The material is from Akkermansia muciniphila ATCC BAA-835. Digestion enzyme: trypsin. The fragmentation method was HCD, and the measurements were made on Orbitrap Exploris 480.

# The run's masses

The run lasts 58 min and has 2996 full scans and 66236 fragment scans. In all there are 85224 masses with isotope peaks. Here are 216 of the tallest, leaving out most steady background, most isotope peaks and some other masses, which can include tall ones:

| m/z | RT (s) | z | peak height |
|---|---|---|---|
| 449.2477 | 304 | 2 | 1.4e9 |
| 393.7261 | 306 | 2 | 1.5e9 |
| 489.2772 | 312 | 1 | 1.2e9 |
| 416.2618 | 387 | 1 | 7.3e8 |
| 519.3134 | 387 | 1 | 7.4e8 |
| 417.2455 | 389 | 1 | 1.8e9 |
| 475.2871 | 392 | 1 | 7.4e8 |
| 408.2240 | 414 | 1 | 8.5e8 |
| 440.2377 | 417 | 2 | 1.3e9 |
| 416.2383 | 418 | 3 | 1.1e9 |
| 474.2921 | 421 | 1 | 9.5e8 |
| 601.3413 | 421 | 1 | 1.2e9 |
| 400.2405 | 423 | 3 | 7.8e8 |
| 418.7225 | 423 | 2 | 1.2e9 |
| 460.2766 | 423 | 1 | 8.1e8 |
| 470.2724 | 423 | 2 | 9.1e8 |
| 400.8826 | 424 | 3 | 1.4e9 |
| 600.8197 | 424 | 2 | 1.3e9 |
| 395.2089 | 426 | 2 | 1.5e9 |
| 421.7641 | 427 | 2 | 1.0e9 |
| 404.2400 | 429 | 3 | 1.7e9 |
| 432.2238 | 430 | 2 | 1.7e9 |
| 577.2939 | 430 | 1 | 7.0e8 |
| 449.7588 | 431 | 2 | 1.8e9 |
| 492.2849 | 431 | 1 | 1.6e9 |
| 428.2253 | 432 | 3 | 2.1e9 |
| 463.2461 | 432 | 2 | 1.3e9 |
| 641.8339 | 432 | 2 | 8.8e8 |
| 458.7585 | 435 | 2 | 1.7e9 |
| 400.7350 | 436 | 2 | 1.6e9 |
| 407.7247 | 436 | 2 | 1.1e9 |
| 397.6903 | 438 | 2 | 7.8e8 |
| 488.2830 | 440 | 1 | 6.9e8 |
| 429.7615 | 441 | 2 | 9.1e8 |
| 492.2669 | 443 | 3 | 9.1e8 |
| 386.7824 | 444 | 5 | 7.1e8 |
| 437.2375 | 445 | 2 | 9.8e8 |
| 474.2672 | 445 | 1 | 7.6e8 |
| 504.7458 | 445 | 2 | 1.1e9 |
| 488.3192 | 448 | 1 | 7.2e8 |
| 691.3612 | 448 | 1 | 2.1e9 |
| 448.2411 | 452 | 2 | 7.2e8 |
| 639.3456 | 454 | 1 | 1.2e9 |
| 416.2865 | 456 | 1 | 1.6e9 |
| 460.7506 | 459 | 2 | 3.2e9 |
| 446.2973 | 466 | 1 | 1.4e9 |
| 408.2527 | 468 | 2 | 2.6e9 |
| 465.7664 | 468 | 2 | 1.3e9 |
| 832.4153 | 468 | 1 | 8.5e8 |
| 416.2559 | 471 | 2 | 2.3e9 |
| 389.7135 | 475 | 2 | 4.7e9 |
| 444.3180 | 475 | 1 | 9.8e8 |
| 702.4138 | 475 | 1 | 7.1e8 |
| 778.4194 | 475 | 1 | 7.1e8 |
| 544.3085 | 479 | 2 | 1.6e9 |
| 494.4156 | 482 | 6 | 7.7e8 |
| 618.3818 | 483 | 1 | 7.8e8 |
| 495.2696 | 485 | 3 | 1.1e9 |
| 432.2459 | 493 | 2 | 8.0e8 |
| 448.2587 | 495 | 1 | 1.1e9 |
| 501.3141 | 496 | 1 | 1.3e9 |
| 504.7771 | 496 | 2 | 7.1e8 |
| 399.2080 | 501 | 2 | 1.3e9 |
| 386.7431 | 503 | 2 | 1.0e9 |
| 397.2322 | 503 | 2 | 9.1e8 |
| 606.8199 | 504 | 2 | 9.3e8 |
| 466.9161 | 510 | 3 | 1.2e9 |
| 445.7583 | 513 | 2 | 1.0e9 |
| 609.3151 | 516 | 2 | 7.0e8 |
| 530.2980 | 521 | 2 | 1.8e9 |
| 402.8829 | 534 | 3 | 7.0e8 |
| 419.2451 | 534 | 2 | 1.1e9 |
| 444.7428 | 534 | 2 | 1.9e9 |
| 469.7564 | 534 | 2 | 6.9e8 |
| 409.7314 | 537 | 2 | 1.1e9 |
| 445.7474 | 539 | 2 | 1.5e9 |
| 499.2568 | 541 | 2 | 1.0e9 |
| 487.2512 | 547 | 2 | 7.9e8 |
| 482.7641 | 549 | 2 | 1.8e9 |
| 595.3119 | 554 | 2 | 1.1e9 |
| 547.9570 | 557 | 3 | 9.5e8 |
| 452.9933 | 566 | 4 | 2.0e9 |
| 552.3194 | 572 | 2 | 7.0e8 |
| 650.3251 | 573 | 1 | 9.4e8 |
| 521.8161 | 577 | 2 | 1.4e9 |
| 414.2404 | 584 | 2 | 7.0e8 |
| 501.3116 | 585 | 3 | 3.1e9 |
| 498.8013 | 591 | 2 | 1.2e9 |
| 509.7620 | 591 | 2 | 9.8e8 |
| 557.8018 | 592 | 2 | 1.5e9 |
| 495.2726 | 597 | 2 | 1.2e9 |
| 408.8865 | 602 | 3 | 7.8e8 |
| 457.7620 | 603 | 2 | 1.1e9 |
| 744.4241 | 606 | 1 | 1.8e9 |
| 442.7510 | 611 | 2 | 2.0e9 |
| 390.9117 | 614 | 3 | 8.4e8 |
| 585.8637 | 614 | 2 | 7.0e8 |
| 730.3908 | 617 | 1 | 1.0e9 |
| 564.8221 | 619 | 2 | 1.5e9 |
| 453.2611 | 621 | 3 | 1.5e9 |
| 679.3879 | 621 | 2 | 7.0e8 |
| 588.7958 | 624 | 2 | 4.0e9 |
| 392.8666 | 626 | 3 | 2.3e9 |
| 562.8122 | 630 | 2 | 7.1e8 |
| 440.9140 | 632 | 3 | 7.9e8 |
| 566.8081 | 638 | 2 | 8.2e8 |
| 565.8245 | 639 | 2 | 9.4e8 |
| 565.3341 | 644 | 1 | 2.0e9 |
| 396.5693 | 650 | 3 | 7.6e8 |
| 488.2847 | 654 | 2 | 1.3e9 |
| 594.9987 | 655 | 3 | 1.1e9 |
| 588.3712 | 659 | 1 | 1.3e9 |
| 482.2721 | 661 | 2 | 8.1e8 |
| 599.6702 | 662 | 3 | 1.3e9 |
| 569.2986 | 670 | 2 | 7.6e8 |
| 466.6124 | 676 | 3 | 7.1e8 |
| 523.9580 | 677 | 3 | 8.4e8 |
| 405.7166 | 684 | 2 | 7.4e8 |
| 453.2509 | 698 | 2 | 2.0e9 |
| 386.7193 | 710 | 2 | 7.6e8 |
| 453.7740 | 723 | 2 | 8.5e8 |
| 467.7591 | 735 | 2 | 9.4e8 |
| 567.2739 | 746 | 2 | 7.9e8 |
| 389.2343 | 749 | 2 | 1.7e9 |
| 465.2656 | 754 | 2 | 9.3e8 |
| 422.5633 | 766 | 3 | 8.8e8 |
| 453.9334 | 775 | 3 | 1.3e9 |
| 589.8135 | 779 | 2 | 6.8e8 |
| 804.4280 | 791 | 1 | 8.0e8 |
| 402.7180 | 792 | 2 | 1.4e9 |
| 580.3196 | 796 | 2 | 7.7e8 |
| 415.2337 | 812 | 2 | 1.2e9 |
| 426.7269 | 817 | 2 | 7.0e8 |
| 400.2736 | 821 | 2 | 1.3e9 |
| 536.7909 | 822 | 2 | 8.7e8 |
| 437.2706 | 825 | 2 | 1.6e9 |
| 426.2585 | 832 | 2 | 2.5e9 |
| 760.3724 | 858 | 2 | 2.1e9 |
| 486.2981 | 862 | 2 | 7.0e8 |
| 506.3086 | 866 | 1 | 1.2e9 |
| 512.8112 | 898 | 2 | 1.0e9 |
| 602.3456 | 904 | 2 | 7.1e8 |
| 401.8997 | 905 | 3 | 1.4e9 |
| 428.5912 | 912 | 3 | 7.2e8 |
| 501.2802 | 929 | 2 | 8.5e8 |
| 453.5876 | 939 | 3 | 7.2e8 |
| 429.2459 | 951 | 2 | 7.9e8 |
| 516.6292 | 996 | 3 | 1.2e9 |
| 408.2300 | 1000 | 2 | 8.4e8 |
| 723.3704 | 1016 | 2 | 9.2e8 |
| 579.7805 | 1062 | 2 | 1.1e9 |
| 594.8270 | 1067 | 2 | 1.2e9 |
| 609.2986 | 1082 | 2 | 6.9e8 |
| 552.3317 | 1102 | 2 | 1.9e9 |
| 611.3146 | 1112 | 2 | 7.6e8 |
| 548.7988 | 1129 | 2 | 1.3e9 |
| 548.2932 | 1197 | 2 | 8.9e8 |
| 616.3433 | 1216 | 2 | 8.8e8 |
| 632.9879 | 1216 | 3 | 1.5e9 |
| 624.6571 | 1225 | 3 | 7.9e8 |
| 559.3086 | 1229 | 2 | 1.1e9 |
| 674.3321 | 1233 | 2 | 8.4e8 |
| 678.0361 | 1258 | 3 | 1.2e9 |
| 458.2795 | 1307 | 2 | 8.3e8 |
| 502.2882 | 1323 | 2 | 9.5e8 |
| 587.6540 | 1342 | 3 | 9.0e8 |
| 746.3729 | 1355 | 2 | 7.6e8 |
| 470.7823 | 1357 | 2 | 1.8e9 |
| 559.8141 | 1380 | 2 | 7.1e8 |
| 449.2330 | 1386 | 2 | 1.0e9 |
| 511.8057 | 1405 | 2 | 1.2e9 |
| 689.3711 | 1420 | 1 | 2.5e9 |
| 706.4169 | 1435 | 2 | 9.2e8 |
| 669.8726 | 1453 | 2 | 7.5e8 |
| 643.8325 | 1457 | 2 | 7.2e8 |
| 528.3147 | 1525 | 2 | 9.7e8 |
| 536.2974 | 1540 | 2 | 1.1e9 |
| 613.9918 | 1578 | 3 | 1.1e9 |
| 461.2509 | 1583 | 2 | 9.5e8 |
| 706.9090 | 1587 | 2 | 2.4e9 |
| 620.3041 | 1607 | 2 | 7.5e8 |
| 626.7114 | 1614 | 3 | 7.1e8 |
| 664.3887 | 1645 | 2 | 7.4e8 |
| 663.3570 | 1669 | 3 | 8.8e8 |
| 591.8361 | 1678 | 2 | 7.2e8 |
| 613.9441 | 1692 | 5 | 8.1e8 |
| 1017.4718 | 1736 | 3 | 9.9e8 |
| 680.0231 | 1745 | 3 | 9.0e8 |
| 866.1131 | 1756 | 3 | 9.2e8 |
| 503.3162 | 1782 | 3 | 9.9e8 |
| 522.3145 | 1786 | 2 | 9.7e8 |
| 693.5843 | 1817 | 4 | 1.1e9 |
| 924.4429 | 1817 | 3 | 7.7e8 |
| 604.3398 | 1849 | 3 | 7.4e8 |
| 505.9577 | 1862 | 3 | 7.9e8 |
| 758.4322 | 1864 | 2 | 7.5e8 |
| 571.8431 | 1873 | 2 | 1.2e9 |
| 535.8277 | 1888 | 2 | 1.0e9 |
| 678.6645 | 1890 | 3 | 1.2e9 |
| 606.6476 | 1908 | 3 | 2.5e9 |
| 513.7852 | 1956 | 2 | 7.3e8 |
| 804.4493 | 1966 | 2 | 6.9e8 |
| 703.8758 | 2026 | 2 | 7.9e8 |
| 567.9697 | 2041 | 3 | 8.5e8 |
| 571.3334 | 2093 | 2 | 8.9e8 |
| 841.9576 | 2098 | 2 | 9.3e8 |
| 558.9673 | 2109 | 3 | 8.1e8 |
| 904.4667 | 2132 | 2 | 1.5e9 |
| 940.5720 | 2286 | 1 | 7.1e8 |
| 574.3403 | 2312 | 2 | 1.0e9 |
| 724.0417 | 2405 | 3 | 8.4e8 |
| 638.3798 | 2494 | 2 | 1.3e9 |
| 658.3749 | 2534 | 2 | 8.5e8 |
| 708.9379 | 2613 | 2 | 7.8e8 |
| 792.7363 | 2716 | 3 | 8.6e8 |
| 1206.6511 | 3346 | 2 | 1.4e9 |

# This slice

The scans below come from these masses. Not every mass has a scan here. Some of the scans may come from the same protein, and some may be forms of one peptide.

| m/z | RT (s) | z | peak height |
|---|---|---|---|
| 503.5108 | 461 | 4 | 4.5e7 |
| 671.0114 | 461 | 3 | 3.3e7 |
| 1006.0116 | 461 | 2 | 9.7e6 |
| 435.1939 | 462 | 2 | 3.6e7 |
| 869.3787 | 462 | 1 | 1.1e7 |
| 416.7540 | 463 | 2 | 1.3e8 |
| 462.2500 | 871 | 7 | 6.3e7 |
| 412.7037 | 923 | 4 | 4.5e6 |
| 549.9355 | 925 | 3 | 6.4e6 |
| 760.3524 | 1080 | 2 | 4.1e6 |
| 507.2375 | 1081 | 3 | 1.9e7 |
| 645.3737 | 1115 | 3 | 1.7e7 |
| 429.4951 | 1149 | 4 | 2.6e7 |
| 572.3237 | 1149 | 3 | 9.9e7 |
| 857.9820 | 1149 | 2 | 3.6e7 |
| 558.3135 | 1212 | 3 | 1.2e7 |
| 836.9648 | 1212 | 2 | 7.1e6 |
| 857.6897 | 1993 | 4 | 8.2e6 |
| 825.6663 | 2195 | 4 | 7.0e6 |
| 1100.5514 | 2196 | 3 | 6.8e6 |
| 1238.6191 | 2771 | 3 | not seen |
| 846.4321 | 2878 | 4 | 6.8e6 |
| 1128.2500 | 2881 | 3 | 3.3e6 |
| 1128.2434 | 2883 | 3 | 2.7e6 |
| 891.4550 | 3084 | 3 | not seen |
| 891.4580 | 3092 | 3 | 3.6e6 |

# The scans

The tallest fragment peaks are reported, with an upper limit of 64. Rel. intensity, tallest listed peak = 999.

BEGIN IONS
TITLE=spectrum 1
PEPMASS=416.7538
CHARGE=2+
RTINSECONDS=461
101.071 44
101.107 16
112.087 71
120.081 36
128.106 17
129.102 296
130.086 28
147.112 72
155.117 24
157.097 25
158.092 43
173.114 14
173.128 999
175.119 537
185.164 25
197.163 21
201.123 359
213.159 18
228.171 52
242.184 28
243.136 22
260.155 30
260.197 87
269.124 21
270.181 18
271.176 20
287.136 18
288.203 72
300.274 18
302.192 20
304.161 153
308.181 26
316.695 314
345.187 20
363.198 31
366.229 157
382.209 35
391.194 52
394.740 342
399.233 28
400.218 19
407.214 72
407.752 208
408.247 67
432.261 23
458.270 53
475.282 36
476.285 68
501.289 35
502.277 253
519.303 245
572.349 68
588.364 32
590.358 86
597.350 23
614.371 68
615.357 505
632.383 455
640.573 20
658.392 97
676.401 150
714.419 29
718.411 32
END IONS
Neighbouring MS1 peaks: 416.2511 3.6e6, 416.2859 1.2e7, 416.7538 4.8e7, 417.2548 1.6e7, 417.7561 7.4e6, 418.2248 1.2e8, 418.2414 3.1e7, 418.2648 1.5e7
Peaks accounted for: 175.119 y1; 519.303 y4; 260.155 y4++; 632.383 y5; 316.695 y5++; 366.229 y6++; 201.123 b2; 658.392 b6; 158.092 y1-NH3; 501.289 y4-H2O; 502.277 y4-NH3; 614.371 y5-H2O; 615.357 y5-NH3; 308.181 y5-NH3++; 714.419 y6-NH3; 173.128 a2; 407.752 prec-H2O++; 185.164 internal-VI-CO; 213.159 internal-VI; 345.187 internal-STR; 458.270 internal-ISTR; 112.087 immonium R-NH3
Call: TVISTRR (0.90)

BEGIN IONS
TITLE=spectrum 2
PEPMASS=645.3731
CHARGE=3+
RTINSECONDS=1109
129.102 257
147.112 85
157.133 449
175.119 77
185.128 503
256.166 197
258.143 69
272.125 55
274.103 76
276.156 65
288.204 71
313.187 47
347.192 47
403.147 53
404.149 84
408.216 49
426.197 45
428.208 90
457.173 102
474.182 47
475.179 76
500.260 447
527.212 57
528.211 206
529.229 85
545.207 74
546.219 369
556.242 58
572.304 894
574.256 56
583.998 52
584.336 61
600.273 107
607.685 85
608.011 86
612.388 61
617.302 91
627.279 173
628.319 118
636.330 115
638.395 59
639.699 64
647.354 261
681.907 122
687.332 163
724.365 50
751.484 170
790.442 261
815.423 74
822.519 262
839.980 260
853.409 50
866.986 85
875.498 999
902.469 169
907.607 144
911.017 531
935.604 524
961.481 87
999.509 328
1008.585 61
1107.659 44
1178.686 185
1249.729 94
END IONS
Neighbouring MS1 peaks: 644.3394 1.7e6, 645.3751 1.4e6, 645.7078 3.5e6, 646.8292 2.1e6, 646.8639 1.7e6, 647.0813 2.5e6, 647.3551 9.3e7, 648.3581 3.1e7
Peaks accounted for: 147.112 y1; 276.156 y2; 572.304 y5; 687.332 y6; 815.423 y7; 408.216 y7++; 999.509 y9; 500.260 y9++; 790.442 y14++; 839.980 y15++; 875.498 y16++; 583.998 y16+++; 911.017 y17++; 185.128 b2; 256.166 b3; 612.388 b6; 822.519 b8; 935.604 b9; 681.907 b13++; 129.102 y1-H2O; 258.143 y2-H2O; 866.986 y16-NH3++; 157.133 a2; 907.607 a9; 639.699 prec-NH3+++; 313.187 internal-PSK; 426.197 internal-PAQE; 584.336 y16+++ M+1
Call: LAAVTRPLLPSKDPAQEK (0.99)

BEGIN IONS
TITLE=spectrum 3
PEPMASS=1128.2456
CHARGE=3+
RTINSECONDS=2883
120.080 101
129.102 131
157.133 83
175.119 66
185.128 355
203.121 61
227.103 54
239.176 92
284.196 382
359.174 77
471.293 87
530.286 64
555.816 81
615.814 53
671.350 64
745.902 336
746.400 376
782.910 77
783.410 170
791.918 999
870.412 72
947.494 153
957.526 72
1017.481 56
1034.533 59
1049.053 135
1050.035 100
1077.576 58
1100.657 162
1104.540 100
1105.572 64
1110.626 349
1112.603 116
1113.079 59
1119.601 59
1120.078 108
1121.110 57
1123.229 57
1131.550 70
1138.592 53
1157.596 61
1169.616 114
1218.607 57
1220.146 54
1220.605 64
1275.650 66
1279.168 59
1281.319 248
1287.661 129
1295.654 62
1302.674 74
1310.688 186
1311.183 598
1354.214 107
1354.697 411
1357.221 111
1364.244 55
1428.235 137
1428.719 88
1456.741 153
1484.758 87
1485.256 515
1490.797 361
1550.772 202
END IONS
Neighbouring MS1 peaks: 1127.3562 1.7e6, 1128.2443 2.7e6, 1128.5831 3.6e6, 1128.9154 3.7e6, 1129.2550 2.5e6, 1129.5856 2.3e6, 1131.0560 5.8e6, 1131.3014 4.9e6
Peaks accounted for: 471.293 y4; 1110.626 y9; 555.816 y9++; 1490.797 y13; 745.902 y13++; 1310.688 y24++; 1484.758 y28++; 185.128 b2; 284.196 b3; 1456.741 b28++; 129.102 y1-H2O; 157.133 a2; 359.174 internal-AVMG; 120.080 immonium F; 746.400 y13++ M+1
Call: LAVMGGFSPADLAAMAEFIPPADPKREEPINK (0.90)

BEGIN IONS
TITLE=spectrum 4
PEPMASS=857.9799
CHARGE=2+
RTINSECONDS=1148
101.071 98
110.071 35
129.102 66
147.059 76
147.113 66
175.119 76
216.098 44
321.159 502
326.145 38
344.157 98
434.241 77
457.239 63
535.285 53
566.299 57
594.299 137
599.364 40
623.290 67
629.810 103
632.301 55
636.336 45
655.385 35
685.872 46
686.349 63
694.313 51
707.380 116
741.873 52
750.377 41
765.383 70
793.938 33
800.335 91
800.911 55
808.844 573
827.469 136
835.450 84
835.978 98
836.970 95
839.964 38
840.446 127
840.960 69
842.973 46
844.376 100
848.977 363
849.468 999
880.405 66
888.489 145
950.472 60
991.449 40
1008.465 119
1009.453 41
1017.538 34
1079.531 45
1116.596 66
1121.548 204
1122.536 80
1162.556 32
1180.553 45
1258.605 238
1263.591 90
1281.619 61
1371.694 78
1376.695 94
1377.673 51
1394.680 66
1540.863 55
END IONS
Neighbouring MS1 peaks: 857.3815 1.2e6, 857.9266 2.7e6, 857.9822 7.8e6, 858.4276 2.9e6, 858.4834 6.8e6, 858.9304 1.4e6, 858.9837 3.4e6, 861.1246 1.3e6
Peaks accounted for: 175.119 y1; 888.489 y9; 1017.538 y10; 1116.596 y11; 793.938 y16++; 599.364 b6; 827.469 b8; 685.872 b14++; 1540.863 b16; 434.241 b9-NH3++; 848.977 prec-H2O++; 849.468 prec-NH3++
Call: KGLGSRVEGITASNLGR (0.90)

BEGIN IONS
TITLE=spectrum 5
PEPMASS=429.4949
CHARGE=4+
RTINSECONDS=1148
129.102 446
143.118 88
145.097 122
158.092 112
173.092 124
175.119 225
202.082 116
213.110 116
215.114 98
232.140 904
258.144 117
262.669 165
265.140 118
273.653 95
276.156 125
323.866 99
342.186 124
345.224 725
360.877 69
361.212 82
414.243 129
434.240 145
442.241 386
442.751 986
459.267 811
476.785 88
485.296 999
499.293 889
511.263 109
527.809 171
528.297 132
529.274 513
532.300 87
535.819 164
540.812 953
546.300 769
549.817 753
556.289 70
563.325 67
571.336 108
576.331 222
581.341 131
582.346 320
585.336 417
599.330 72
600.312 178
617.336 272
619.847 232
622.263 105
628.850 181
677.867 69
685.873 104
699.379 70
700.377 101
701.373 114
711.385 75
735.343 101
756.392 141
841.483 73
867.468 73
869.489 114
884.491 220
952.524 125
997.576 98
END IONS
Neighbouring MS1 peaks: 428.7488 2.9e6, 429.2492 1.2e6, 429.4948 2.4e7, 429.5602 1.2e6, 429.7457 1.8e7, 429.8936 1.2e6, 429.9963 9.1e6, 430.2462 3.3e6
Peaks accounted for: 175.119 y1; 232.140 y2; 345.224 y3; 459.267 y4; 546.300 y5; 273.653 y5++; 617.336 y6; 414.243 b8++; 884.491 b9; 442.751 b9++; 997.576 b10; 499.293 b10++; 549.817 b11++; 585.336 b12++; 628.850 b13++; 685.873 b14++; 158.092 y1-NH3; 215.114 y2-NH3; 442.241 y4-NH3; 529.274 y5-NH3; 265.140 y5-NH3++; 599.330 y6-H2O; 600.312 y6-NH3; 700.377 y7-H2O; 867.468 b9-NH3; 434.240 b9-NH3++; 540.812 b11-H2O++; 576.331 b12-H2O++; 619.847 b13-H2O++; 145.097 internal-TA-CO; 173.092 internal-TA; 202.082 internal-SN; 258.144 internal-LGS
Call: KGLGSRVEGITASNLGR (0.99)

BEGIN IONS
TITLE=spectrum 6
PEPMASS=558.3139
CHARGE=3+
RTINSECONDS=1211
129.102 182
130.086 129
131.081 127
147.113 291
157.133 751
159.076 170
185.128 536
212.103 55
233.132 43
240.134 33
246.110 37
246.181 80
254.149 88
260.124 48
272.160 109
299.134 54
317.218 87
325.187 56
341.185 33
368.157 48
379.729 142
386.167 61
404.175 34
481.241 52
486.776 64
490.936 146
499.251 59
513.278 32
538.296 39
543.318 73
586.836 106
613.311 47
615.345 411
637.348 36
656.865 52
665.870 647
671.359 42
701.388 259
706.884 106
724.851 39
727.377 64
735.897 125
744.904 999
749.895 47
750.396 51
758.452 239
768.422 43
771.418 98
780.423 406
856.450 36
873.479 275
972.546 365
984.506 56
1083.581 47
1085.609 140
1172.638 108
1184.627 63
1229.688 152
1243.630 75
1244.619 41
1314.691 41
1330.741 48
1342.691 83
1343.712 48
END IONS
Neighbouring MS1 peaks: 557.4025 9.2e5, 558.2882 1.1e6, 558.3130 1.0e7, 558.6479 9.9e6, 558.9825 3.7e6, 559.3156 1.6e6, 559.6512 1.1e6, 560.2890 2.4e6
Peaks accounted for: 147.113 y1; 246.181 y2; 317.218 y3; 758.452 y7; 379.729 y7++; 873.479 y8; 972.546 y9; 486.776 y9++; 543.318 y10++; 586.836 y11++; 1229.688 y12; 615.345 y12++; 1330.741 y13; 665.870 y13++; 744.904 y15++; 780.423 y16++; 185.128 b2; 272.160 b3; 701.388 b8; 129.102 y1-H2O; 130.086 y1-NH3; 856.450 y8-NH3; 656.865 y13-H2O++; 735.897 y15-H2O++; 771.418 y16-H2O++; 254.149 b3-H2O; 325.187 b4-H2O; 157.133 a2; 131.081 internal-AS-CO; 159.076 internal-AS; 246.110 internal-TGS; 260.124 internal-SAT
Call: LASATGSIVDGRVEAVK (0.99)

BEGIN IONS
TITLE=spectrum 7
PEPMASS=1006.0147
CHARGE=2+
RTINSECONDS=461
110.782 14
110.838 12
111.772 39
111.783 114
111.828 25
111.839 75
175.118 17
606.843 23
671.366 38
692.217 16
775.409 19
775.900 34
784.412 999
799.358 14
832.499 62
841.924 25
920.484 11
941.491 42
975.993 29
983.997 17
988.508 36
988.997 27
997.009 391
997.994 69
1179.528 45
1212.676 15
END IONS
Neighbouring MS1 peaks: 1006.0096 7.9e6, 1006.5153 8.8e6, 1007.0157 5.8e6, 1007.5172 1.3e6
Peaks accounted for: 175.118 y1; 832.499 y7; 1212.676 y10; 606.843 y10++; 671.366 y11++; 784.412 y13++; 841.924 y14++; 941.491 y16++; 1179.528 b10; 775.409 y13-H2O++; 775.900 y13-NH3++; 997.009 prec-H2O++
Call: EAKDPEEHKDRTVISTR (0.90)

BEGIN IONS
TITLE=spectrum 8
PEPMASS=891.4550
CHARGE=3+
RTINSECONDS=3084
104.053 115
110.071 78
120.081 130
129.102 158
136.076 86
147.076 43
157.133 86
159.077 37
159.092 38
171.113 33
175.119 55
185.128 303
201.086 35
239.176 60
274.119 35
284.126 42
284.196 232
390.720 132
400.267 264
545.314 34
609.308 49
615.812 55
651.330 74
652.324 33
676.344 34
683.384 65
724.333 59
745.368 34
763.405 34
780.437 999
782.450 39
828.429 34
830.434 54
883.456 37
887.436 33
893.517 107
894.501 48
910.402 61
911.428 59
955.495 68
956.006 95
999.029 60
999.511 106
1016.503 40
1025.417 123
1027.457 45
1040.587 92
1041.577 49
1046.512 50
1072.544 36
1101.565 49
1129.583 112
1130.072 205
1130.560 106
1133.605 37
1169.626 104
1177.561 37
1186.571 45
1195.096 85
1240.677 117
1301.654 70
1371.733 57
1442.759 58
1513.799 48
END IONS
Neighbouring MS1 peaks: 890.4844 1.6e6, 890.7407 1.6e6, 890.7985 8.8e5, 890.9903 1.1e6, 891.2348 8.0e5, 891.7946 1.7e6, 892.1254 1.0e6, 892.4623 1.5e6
Compared with scan 3, this peptide measures about 710.37 Da lighter. Shared peaks include that scan's b2 and b3. Shifted by that mass, divided by the ion's charge: that scan's y13 to 780.437 (y7 here), y13++ to 390.720 (y7++ here), y24++ to 955.495 (y18++ here), y28++ to 1129.583 (y22++ here).
Peaks accounted for: 175.119 y1; 400.267 y3; 683.384 y6; 780.437 y7; 390.720 y7++; 893.517 y8; 1040.587 y9; 1169.626 y10; 1240.677 y11; 1371.733 y12; 1442.759 y13; 1513.799 y14; 955.495 y18++; 999.029 y19++; 1072.544 y20++; 1129.583 y22++; 1195.096 y23++; 185.128 b2; 284.196 b3; 676.344 b7; 1046.512 b11; 1301.654 b14; 763.405 y7-NH3; 1186.571 y23-NH3++; 745.368 b8-H2O; 157.133 a2; 171.113 internal-AV; 201.086 internal-AE; 284.126 internal-PAD; 104.053 immonium M; 120.081 immonium F
Call: LAVMGGFSPADLAAMAEFIPPADPKR (0.99)

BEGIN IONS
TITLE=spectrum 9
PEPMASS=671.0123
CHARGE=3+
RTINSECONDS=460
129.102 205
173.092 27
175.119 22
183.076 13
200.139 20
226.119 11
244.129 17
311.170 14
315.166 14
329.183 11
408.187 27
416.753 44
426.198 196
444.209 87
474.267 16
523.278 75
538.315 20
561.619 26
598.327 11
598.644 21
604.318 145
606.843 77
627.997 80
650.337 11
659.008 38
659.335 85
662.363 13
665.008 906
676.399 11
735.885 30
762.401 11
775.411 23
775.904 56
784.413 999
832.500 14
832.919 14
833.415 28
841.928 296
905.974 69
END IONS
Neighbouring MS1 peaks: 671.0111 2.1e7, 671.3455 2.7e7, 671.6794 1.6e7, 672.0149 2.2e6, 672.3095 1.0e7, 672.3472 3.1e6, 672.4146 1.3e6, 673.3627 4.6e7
Same neutral mass as scan 7, in a different charge state and at about the same time. Recurring here: scan 7's y1, y7, y10++, y13++ and y14++.
Peaks accounted for: 175.119 y1; 676.399 y6; 832.500 y7; 416.753 y7++; 474.267 y8++; 538.315 y9++; 606.843 y10++; 735.885 y12++; 784.413 y13++; 841.928 y14++; 561.619 y14+++; 905.974 y15++; 604.318 y15+++; 627.997 y16+++; 329.183 b3; 444.209 b4; 598.327 y10-NH3++; 662.363 y11-H2O++; 775.411 y13-H2O++; 775.904 y13-NH3++; 832.919 y14-H2O++; 833.415 y14-NH3++; 183.076 b2-H2O; 311.170 b3-H2O; 426.198 b4-H2O; 173.092 a2; 665.008 prec-H2O+++; 200.139 internal-AK; 244.129 internal-KD; 315.166 internal-AKD
Call: EAKDPEEHKDRTVISTR (0.99)

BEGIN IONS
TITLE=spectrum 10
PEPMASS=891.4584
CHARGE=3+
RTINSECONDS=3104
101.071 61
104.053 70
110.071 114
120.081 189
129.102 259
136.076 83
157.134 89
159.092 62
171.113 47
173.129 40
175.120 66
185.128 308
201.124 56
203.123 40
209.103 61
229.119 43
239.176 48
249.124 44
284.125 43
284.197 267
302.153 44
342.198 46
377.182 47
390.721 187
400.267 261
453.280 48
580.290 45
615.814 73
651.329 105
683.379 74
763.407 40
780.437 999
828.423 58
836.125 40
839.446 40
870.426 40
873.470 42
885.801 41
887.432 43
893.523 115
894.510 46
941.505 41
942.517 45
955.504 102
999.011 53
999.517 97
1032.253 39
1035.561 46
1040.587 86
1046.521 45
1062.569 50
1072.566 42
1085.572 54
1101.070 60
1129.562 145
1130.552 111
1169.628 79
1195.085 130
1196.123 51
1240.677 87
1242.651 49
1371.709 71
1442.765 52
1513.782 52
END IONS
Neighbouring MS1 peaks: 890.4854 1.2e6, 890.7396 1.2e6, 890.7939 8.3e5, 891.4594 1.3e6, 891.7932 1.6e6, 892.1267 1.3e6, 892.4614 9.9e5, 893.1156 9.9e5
The same precursor as scan 8 and at about the same time. Recurring here: that scan's y12, y13, y14, y18++, y19++, y20++, y22++ and y23++.
Peaks accounted for: 175.120 y1; 400.267 y3; 683.379 y6; 342.198 y6++; 780.437 y7; 390.721 y7++; 893.523 y8; 1040.587 y9; 1169.628 y10; 1240.677 y11; 1371.709 y12; 1442.765 y13; 1513.782 y14; 955.504 y18++; 999.011 y19++; 1072.566 y20++; 1101.070 y21++; 1129.562 y22++; 1195.085 y23++; 185.128 b2; 284.197 b3; 763.407 y7-NH3; 157.134 a2; 171.113 internal-AV; 201.124 internal-DL-CO; 229.119 internal-DL; 284.125 internal-PAD; 302.153 internal-AVM; 104.053 immonium M; 120.081 immonium F; 999.517 y19++ M+1
Call: LAVMGGFSPADLAAMAEFIPPADPKR (0.99)

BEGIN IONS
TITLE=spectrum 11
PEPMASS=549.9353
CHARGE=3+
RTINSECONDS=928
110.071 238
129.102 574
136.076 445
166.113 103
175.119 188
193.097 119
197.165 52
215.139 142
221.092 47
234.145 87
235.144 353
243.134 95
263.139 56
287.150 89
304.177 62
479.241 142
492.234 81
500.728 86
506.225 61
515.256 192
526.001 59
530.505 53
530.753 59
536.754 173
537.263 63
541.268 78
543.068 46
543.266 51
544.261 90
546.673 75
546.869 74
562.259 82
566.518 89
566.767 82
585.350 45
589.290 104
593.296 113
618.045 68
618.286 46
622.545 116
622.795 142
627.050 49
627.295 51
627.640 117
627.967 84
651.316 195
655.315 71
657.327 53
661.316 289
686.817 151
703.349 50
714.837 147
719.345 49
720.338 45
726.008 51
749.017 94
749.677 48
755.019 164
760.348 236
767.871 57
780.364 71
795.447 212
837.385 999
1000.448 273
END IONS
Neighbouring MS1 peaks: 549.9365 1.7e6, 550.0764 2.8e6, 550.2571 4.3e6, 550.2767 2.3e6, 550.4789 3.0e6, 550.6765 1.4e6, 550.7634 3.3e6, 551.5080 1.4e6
Peaks accounted for: 234.145 y2; 686.817 y11++; 760.348 y12++; 129.102 y1-H2O; 544.261 prec-NH3+++; 110.071 immonium H; 136.076 immonium Y
Call: KFAFERDGHYYSK (0.90)

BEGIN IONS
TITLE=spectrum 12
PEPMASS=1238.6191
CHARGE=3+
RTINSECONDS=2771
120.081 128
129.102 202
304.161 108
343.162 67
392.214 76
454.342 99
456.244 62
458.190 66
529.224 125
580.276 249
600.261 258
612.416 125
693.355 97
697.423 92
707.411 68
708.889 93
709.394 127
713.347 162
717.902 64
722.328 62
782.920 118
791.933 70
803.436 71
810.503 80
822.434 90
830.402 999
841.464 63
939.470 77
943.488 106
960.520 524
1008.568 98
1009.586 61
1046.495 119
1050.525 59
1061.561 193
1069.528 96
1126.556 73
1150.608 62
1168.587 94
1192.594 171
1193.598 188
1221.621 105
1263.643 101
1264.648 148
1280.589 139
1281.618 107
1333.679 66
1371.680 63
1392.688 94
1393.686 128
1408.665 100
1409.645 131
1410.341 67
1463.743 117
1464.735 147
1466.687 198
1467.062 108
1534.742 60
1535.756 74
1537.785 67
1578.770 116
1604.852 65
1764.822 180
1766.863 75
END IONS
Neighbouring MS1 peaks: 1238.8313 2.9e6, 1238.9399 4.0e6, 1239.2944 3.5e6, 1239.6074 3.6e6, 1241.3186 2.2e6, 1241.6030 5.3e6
Peaks accounted for: 392.214 y4; 580.276 y6; 693.355 y7; 960.520 y10; 1061.561 y11; 1192.594 y12; 1263.643 y13; 1392.688 y14; 1463.743 y15; 1534.742 y16; 697.423 b6; 810.503 b7; 129.102 y1-H2O; 943.488 y10-NH3; 343.162 internal-AAEA; 456.244 internal-EINV; 120.081 immonium F; 1193.598 y12 M+1; 1264.648 y13 M+1; 1393.686 y14 M+1; 1464.735 y15 M+1; 1535.756 y16 M+1
Call: IKEINVLTSTDDGTFANMAGTAAEAMTPGIIGMGTSK (0.90)

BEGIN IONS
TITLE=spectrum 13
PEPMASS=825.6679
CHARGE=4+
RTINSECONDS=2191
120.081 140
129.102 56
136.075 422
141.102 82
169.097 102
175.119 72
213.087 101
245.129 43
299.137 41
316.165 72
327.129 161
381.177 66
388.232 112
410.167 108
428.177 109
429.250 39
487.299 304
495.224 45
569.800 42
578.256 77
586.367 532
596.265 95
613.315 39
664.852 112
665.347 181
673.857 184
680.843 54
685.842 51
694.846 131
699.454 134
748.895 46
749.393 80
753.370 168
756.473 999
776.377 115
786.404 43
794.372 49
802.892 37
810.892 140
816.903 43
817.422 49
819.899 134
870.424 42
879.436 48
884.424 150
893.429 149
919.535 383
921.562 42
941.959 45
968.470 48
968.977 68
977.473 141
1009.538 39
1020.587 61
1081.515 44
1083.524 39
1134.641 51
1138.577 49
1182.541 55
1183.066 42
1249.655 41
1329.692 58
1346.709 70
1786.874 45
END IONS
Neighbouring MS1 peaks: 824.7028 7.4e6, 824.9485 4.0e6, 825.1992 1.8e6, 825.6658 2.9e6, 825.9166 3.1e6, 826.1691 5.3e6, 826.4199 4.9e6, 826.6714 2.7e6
Peaks accounted for: 175.119 y1; 388.232 y3; 487.299 y4; 586.367 y5; 699.454 y6; 756.473 y7; 919.535 y8; 1020.587 y9; 1249.655 y11; 1346.709 y12; 673.857 y12++; 169.097 b2; 316.165 b3; 429.250 b4; 1009.538 b9; 1138.577 b10; 569.800 b10++; 613.315 b11++; 694.846 b12++; 776.377 b13++; 819.899 b14++; 893.429 b15++; 941.959 b16++; 977.473 b17++; 1083.524 b19++; 794.372 b21+++; 1329.692 y12-NH3; 664.852 y12-H2O++; 665.347 y12-NH3++; 748.895 y14-H2O++; 749.393 y14-NH3++; 879.436 b8-NH3; 685.842 b12-H2O++; 810.892 b14-H2O++; 884.424 b15-H2O++; 968.470 b17-H2O++; 1182.541 b21-NH3++; 141.102 a2; 213.087 internal-PD; 245.129 internal-PF; 327.129 internal-PDN; 381.177 internal-PAPD; 428.177 internal-PDNT; 495.224 internal-YSFP; 596.265 internal-PAPDNT; 120.081 immonium F; 136.075 immonium Y; 968.977 b17-H2O++ M+1
Call: APFISHKDIESYYSFPAPDNTYGIVVNVR (0.99)

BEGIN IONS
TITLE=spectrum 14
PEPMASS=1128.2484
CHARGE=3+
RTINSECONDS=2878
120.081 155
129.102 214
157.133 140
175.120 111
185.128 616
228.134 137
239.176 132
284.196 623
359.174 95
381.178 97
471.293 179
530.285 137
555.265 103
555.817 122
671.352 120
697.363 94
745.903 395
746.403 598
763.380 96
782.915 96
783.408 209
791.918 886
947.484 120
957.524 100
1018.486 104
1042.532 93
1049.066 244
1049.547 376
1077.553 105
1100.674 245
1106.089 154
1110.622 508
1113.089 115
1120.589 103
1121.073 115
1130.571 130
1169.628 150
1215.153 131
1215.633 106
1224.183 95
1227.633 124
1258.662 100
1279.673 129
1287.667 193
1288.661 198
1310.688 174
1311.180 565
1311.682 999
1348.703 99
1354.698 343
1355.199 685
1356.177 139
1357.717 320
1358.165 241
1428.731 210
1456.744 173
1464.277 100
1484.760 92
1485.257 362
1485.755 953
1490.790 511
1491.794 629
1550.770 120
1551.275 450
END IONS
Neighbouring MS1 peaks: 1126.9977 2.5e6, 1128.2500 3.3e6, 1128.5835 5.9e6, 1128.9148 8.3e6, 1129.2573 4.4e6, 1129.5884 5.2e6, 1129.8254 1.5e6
Same precursor as scan 3 and at about the same time. The peaks in common include that scan's b28++, y4, y9, y9++, y13, y13++, y24++ and y28++.
Peaks accounted for: 471.293 y4; 1110.622 y9; 555.817 y9++; 697.363 y12++; 1490.790 y13; 745.903 y13++; 1310.688 y24++; 1484.760 y28++; 185.128 b2; 284.196 b3; 763.380 b8; 1456.744 b28++; 129.102 y1-H2O; 1279.673 y11-NH3; 157.133 a2; 359.174 internal-AVMG; 381.178 internal-PPAD; 120.081 immonium F; 746.403 y13++ M+1; 1491.794 y13 M+1
Call: LAVMGGFSPADLAAMAEFIPPADPKREEPINK (0.90)

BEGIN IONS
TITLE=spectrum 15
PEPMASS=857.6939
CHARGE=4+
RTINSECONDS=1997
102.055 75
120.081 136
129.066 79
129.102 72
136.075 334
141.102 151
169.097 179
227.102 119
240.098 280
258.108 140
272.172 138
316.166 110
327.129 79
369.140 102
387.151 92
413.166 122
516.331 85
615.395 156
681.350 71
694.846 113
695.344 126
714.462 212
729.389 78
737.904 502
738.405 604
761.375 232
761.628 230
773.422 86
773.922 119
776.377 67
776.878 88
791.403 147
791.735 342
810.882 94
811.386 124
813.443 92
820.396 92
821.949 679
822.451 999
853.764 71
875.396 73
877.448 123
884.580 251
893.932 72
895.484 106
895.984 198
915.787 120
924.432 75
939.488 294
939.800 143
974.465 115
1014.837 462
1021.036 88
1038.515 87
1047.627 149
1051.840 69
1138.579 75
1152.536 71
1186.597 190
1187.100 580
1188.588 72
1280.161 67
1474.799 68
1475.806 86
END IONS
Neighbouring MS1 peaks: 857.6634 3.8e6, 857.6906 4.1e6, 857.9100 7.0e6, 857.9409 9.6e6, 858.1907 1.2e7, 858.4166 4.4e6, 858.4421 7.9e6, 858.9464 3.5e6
Compared with scan 13, this peptide measures about 128.10 Da heavier. Shared peaks include that scan's b2, b3, b10, b12++ and b13++. Moved by the same mass, divided by the ion's charge: that scan's y4 to 615.395 (y5 here), y5 to 714.462 (y6 here), y8 to 1047.627 (y9 here), y12 to 1474.799 (y13 here), y12++ to 737.904 (y13++ here).
Peaks accounted for: 615.395 y5; 714.462 y6; 1047.627 y9; 1474.799 y13; 737.904 y13++; 773.422 y14++; 821.949 y15++; 895.484 y16++; 169.097 b2; 316.166 b3; 1138.579 b10; 694.846 b12++; 776.377 b13++; 129.102 y1-H2O; 729.389 y13-NH3++; 813.443 y15-NH3++; 810.882 b14-H2O++; 811.386 b14-NH3++; 141.102 a2; 327.129 internal-PDN; 102.055 immonium E; 120.081 immonium F; 136.075 immonium Y; 695.344 b12++ M+1; 738.405 y13++ M+1; 773.922 y14++ M+1; 776.878 b13++ M+1; 822.451 y15++ M+1; 895.984 y16++ M+1; 1475.806 y13 M+1
Call: APFISHKDIESYYSFPAPDNTYGIVVNVRK (0.90)

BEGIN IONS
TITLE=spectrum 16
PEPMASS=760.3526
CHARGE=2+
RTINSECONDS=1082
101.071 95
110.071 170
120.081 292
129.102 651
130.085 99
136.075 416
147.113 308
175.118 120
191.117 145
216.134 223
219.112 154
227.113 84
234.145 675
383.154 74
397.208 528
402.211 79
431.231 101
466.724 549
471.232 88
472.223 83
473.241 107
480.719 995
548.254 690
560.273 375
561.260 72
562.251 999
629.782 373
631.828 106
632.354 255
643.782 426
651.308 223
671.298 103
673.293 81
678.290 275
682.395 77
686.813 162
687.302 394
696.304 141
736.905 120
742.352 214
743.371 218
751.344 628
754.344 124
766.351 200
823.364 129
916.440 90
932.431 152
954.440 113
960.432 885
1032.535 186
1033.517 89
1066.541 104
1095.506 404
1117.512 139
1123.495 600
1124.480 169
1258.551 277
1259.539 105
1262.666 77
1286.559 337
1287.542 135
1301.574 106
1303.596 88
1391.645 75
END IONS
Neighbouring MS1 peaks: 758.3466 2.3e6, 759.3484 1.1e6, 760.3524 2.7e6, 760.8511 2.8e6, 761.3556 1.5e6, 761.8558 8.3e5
Peaks accounted for: 147.113 y1; 234.145 y2; 397.208 y3; 560.273 y4; 686.813 y11++; 219.112 b2; 766.351 b6; 960.432 b8; 480.719 b8++; 1123.495 b9; 562.251 b9++; 1286.559 b10; 643.782 b10++; 687.302 b11++; 129.102 y1-H2O; 130.085 y1-NH3; 216.134 y2-H2O; 678.290 b11-H2O++; 191.117 a2; 932.431 a8; 1095.506 a9; 751.344 prec-H2O++; 110.071 immonium H; 120.081 immonium F; 136.075 immonium Y
Call: FAFERDGHYYSK (0.99)

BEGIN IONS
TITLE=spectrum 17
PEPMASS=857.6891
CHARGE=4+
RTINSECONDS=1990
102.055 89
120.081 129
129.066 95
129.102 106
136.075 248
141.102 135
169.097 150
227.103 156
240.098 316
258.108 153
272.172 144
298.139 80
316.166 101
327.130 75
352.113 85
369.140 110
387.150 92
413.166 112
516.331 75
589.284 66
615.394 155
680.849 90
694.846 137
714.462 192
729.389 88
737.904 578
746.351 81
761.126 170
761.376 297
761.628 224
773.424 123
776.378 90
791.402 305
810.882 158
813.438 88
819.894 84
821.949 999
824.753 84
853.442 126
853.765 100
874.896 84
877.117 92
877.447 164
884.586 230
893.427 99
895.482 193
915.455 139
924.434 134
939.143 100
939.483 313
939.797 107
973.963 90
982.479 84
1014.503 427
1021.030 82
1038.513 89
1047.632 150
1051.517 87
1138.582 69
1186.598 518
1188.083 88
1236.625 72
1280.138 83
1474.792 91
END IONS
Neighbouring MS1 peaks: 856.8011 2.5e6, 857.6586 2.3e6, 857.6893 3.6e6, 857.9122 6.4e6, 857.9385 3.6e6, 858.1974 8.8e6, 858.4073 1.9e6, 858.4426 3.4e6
Same precursor as scan 15 and at about the same time. The peaks in common include scan 15's y5, y6, y9, y13, y13++, y14++, y15++ and y16++.
Peaks accounted for: 516.331 y4; 615.394 y5; 714.462 y6; 1047.632 y9; 1474.792 y13; 737.904 y13++; 773.424 y14++; 821.949 y15++; 895.482 y16++; 169.097 b2; 316.166 b3; 1138.582 b10; 694.846 b12++; 776.378 b13++; 819.894 b14++; 893.427 b15++; 129.102 y1-H2O; 729.389 y13-NH3++; 813.438 y15-NH3++; 810.882 b14-H2O++; 141.102 a2; 327.130 internal-PDN; 102.055 immonium E; 120.081 immonium F; 136.075 immonium Y
Call: APFISHKDIESYYSFPAPDNTYGIVVNVRK (0.90)

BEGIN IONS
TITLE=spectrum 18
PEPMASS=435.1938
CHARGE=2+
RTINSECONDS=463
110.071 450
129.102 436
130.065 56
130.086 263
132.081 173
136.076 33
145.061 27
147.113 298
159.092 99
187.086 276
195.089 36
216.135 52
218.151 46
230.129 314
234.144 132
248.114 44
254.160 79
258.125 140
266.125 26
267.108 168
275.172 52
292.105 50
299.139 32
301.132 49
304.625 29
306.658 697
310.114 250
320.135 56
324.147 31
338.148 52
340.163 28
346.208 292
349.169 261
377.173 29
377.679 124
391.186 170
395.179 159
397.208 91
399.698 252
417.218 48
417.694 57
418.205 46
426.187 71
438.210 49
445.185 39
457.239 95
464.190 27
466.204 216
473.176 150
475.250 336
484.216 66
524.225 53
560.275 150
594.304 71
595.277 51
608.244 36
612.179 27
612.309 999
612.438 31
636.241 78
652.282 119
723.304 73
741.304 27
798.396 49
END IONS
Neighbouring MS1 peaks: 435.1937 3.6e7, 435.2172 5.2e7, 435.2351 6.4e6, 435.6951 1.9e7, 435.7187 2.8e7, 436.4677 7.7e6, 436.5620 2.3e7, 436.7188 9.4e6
Against scan 16, this peptide measures about 650.32 Da lighter. The peaks in common include that scan's y1, y2, y3 and y4. Shifted by that mass: that scan's b8 to 310.114 (b3 here), b9 to 473.176 (b4 here), b10 to 636.241 (b5 here).
Peaks accounted for: 147.113 y1; 234.144 y2; 397.208 y3; 560.275 y4; 349.169 y5++; 377.679 y6++; 310.114 b3; 473.176 b4; 636.241 b5; 129.102 y1-H2O; 130.086 y1-NH3; 216.135 y2-H2O; 340.163 y5-H2O++; 292.105 b3-H2O; 145.061 a2; 445.185 a4; 608.244 a5; 426.187 prec-H2O++; 464.190 internal-HYY; 110.071 immonium H; 136.076 immonium Y
Call: DGHYYSK (0.99)
Probable second peptide in the scan: AWHEAGAK (2+, m/z 435.22): 218.151 y2; 258.125 b2; 275.172 y3; 346.208 y4; 395.179 b3; 475.250 y5; 524.225 b4; 612.309 y6; 652.282 b6

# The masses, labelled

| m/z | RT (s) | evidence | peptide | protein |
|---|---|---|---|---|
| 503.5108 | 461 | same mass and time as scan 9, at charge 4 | EAKDPEEHKDRTVISTR | Uncharacterized protein (B2UNJ0) |
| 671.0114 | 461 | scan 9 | EAKDPEEHKDRTVISTR | Uncharacterized protein (B2UNJ0) |
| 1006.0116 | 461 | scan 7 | EAKDPEEHKDRTVISTR | Uncharacterized protein (B2UNJ0) |
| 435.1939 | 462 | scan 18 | DGHYYSK | Uncharacterized protein (B2UNJ0) |
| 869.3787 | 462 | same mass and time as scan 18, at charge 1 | DGHYYSK | Uncharacterized protein (B2UNJ0) |
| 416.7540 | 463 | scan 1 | TVISTRR | Uncharacterized protein (B2UNJ0) |
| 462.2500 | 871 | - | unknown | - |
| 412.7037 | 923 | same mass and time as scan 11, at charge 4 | KFAFERDGHYYSK | Uncharacterized protein (B2UNJ0) |
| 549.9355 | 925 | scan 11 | KFAFERDGHYYSK | Uncharacterized protein (B2UNJ0) |
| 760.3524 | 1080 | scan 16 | FAFERDGHYYSK | Uncharacterized protein (B2UNJ0) |
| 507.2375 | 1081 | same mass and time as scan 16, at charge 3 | FAFERDGHYYSK | Uncharacterized protein (B2UNJ0) |
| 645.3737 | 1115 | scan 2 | LAAVTRPLLPSKDPAQEK | Uncharacterized protein (B2UNJ0) |
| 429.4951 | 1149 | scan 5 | KGLGSRVEGITASNLGR | Uncharacterized protein (B2UNJ0) |
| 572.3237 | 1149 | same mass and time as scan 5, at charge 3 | KGLGSRVEGITASNLGR | Uncharacterized protein (B2UNJ0) |
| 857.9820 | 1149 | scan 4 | KGLGSRVEGITASNLGR | Uncharacterized protein (B2UNJ0) |
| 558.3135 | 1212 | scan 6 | LASATGSIVDGRVEAVK | Uncharacterized protein (B2UL42) |
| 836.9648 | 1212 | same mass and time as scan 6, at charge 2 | LASATGSIVDGRVEAVK | Uncharacterized protein (B2UL42) |
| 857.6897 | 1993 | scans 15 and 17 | APFISHKDIESYYSFPAPDNTYGIVVNVRK | Uncharacterized protein (B2UNJ0) |
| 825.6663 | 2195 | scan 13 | APFISHKDIESYYSFPAPDNTYGIVVNVR | Uncharacterized protein (B2UNJ0) |
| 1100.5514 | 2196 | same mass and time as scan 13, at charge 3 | APFISHKDIESYYSFPAPDNTYGIVVNVR | Uncharacterized protein (B2UNJ0) |
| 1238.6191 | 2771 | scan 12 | IKEINVLTSTDDGTFANMAGTAAEAMTPGIIGMGTSK | Uncharacterized protein (B2UL42) |
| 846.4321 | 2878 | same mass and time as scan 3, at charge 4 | LAVMGGFSPADLAAMAEFIPPADPKREEPINK | Uncharacterized protein (B2UNJ0) |
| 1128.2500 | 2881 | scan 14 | LAVMGGFSPADLAAMAEFIPPADPKREEPINK | Uncharacterized protein (B2UNJ0) |
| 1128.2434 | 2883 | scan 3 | LAVMGGFSPADLAAMAEFIPPADPKREEPINK | Uncharacterized protein (B2UNJ0) |
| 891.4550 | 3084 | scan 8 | LAVMGGFSPADLAAMAEFIPPADPKR | Uncharacterized protein (B2UNJ0) |
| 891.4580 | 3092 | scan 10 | LAVMGGFSPADLAAMAEFIPPADPKR | Uncharacterized protein (B2UNJ0) |

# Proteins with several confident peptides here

- Scans 1, 2, 3, 4, 5, 7, 8, 9, 10, 11, 13, 14, 15, 16, 17 and 18: 11 peptides of Uncharacterized protein (Amuc_0464, B2UNJ0). These scans cover residues 54-112, 138-187 and 189-206 of its 209 residues.
- Scans 6 and 12: 2 peptides of Uncharacterized protein (Amuc_1493, B2UL42). These scans cover residues 43-96 of its 143 residues.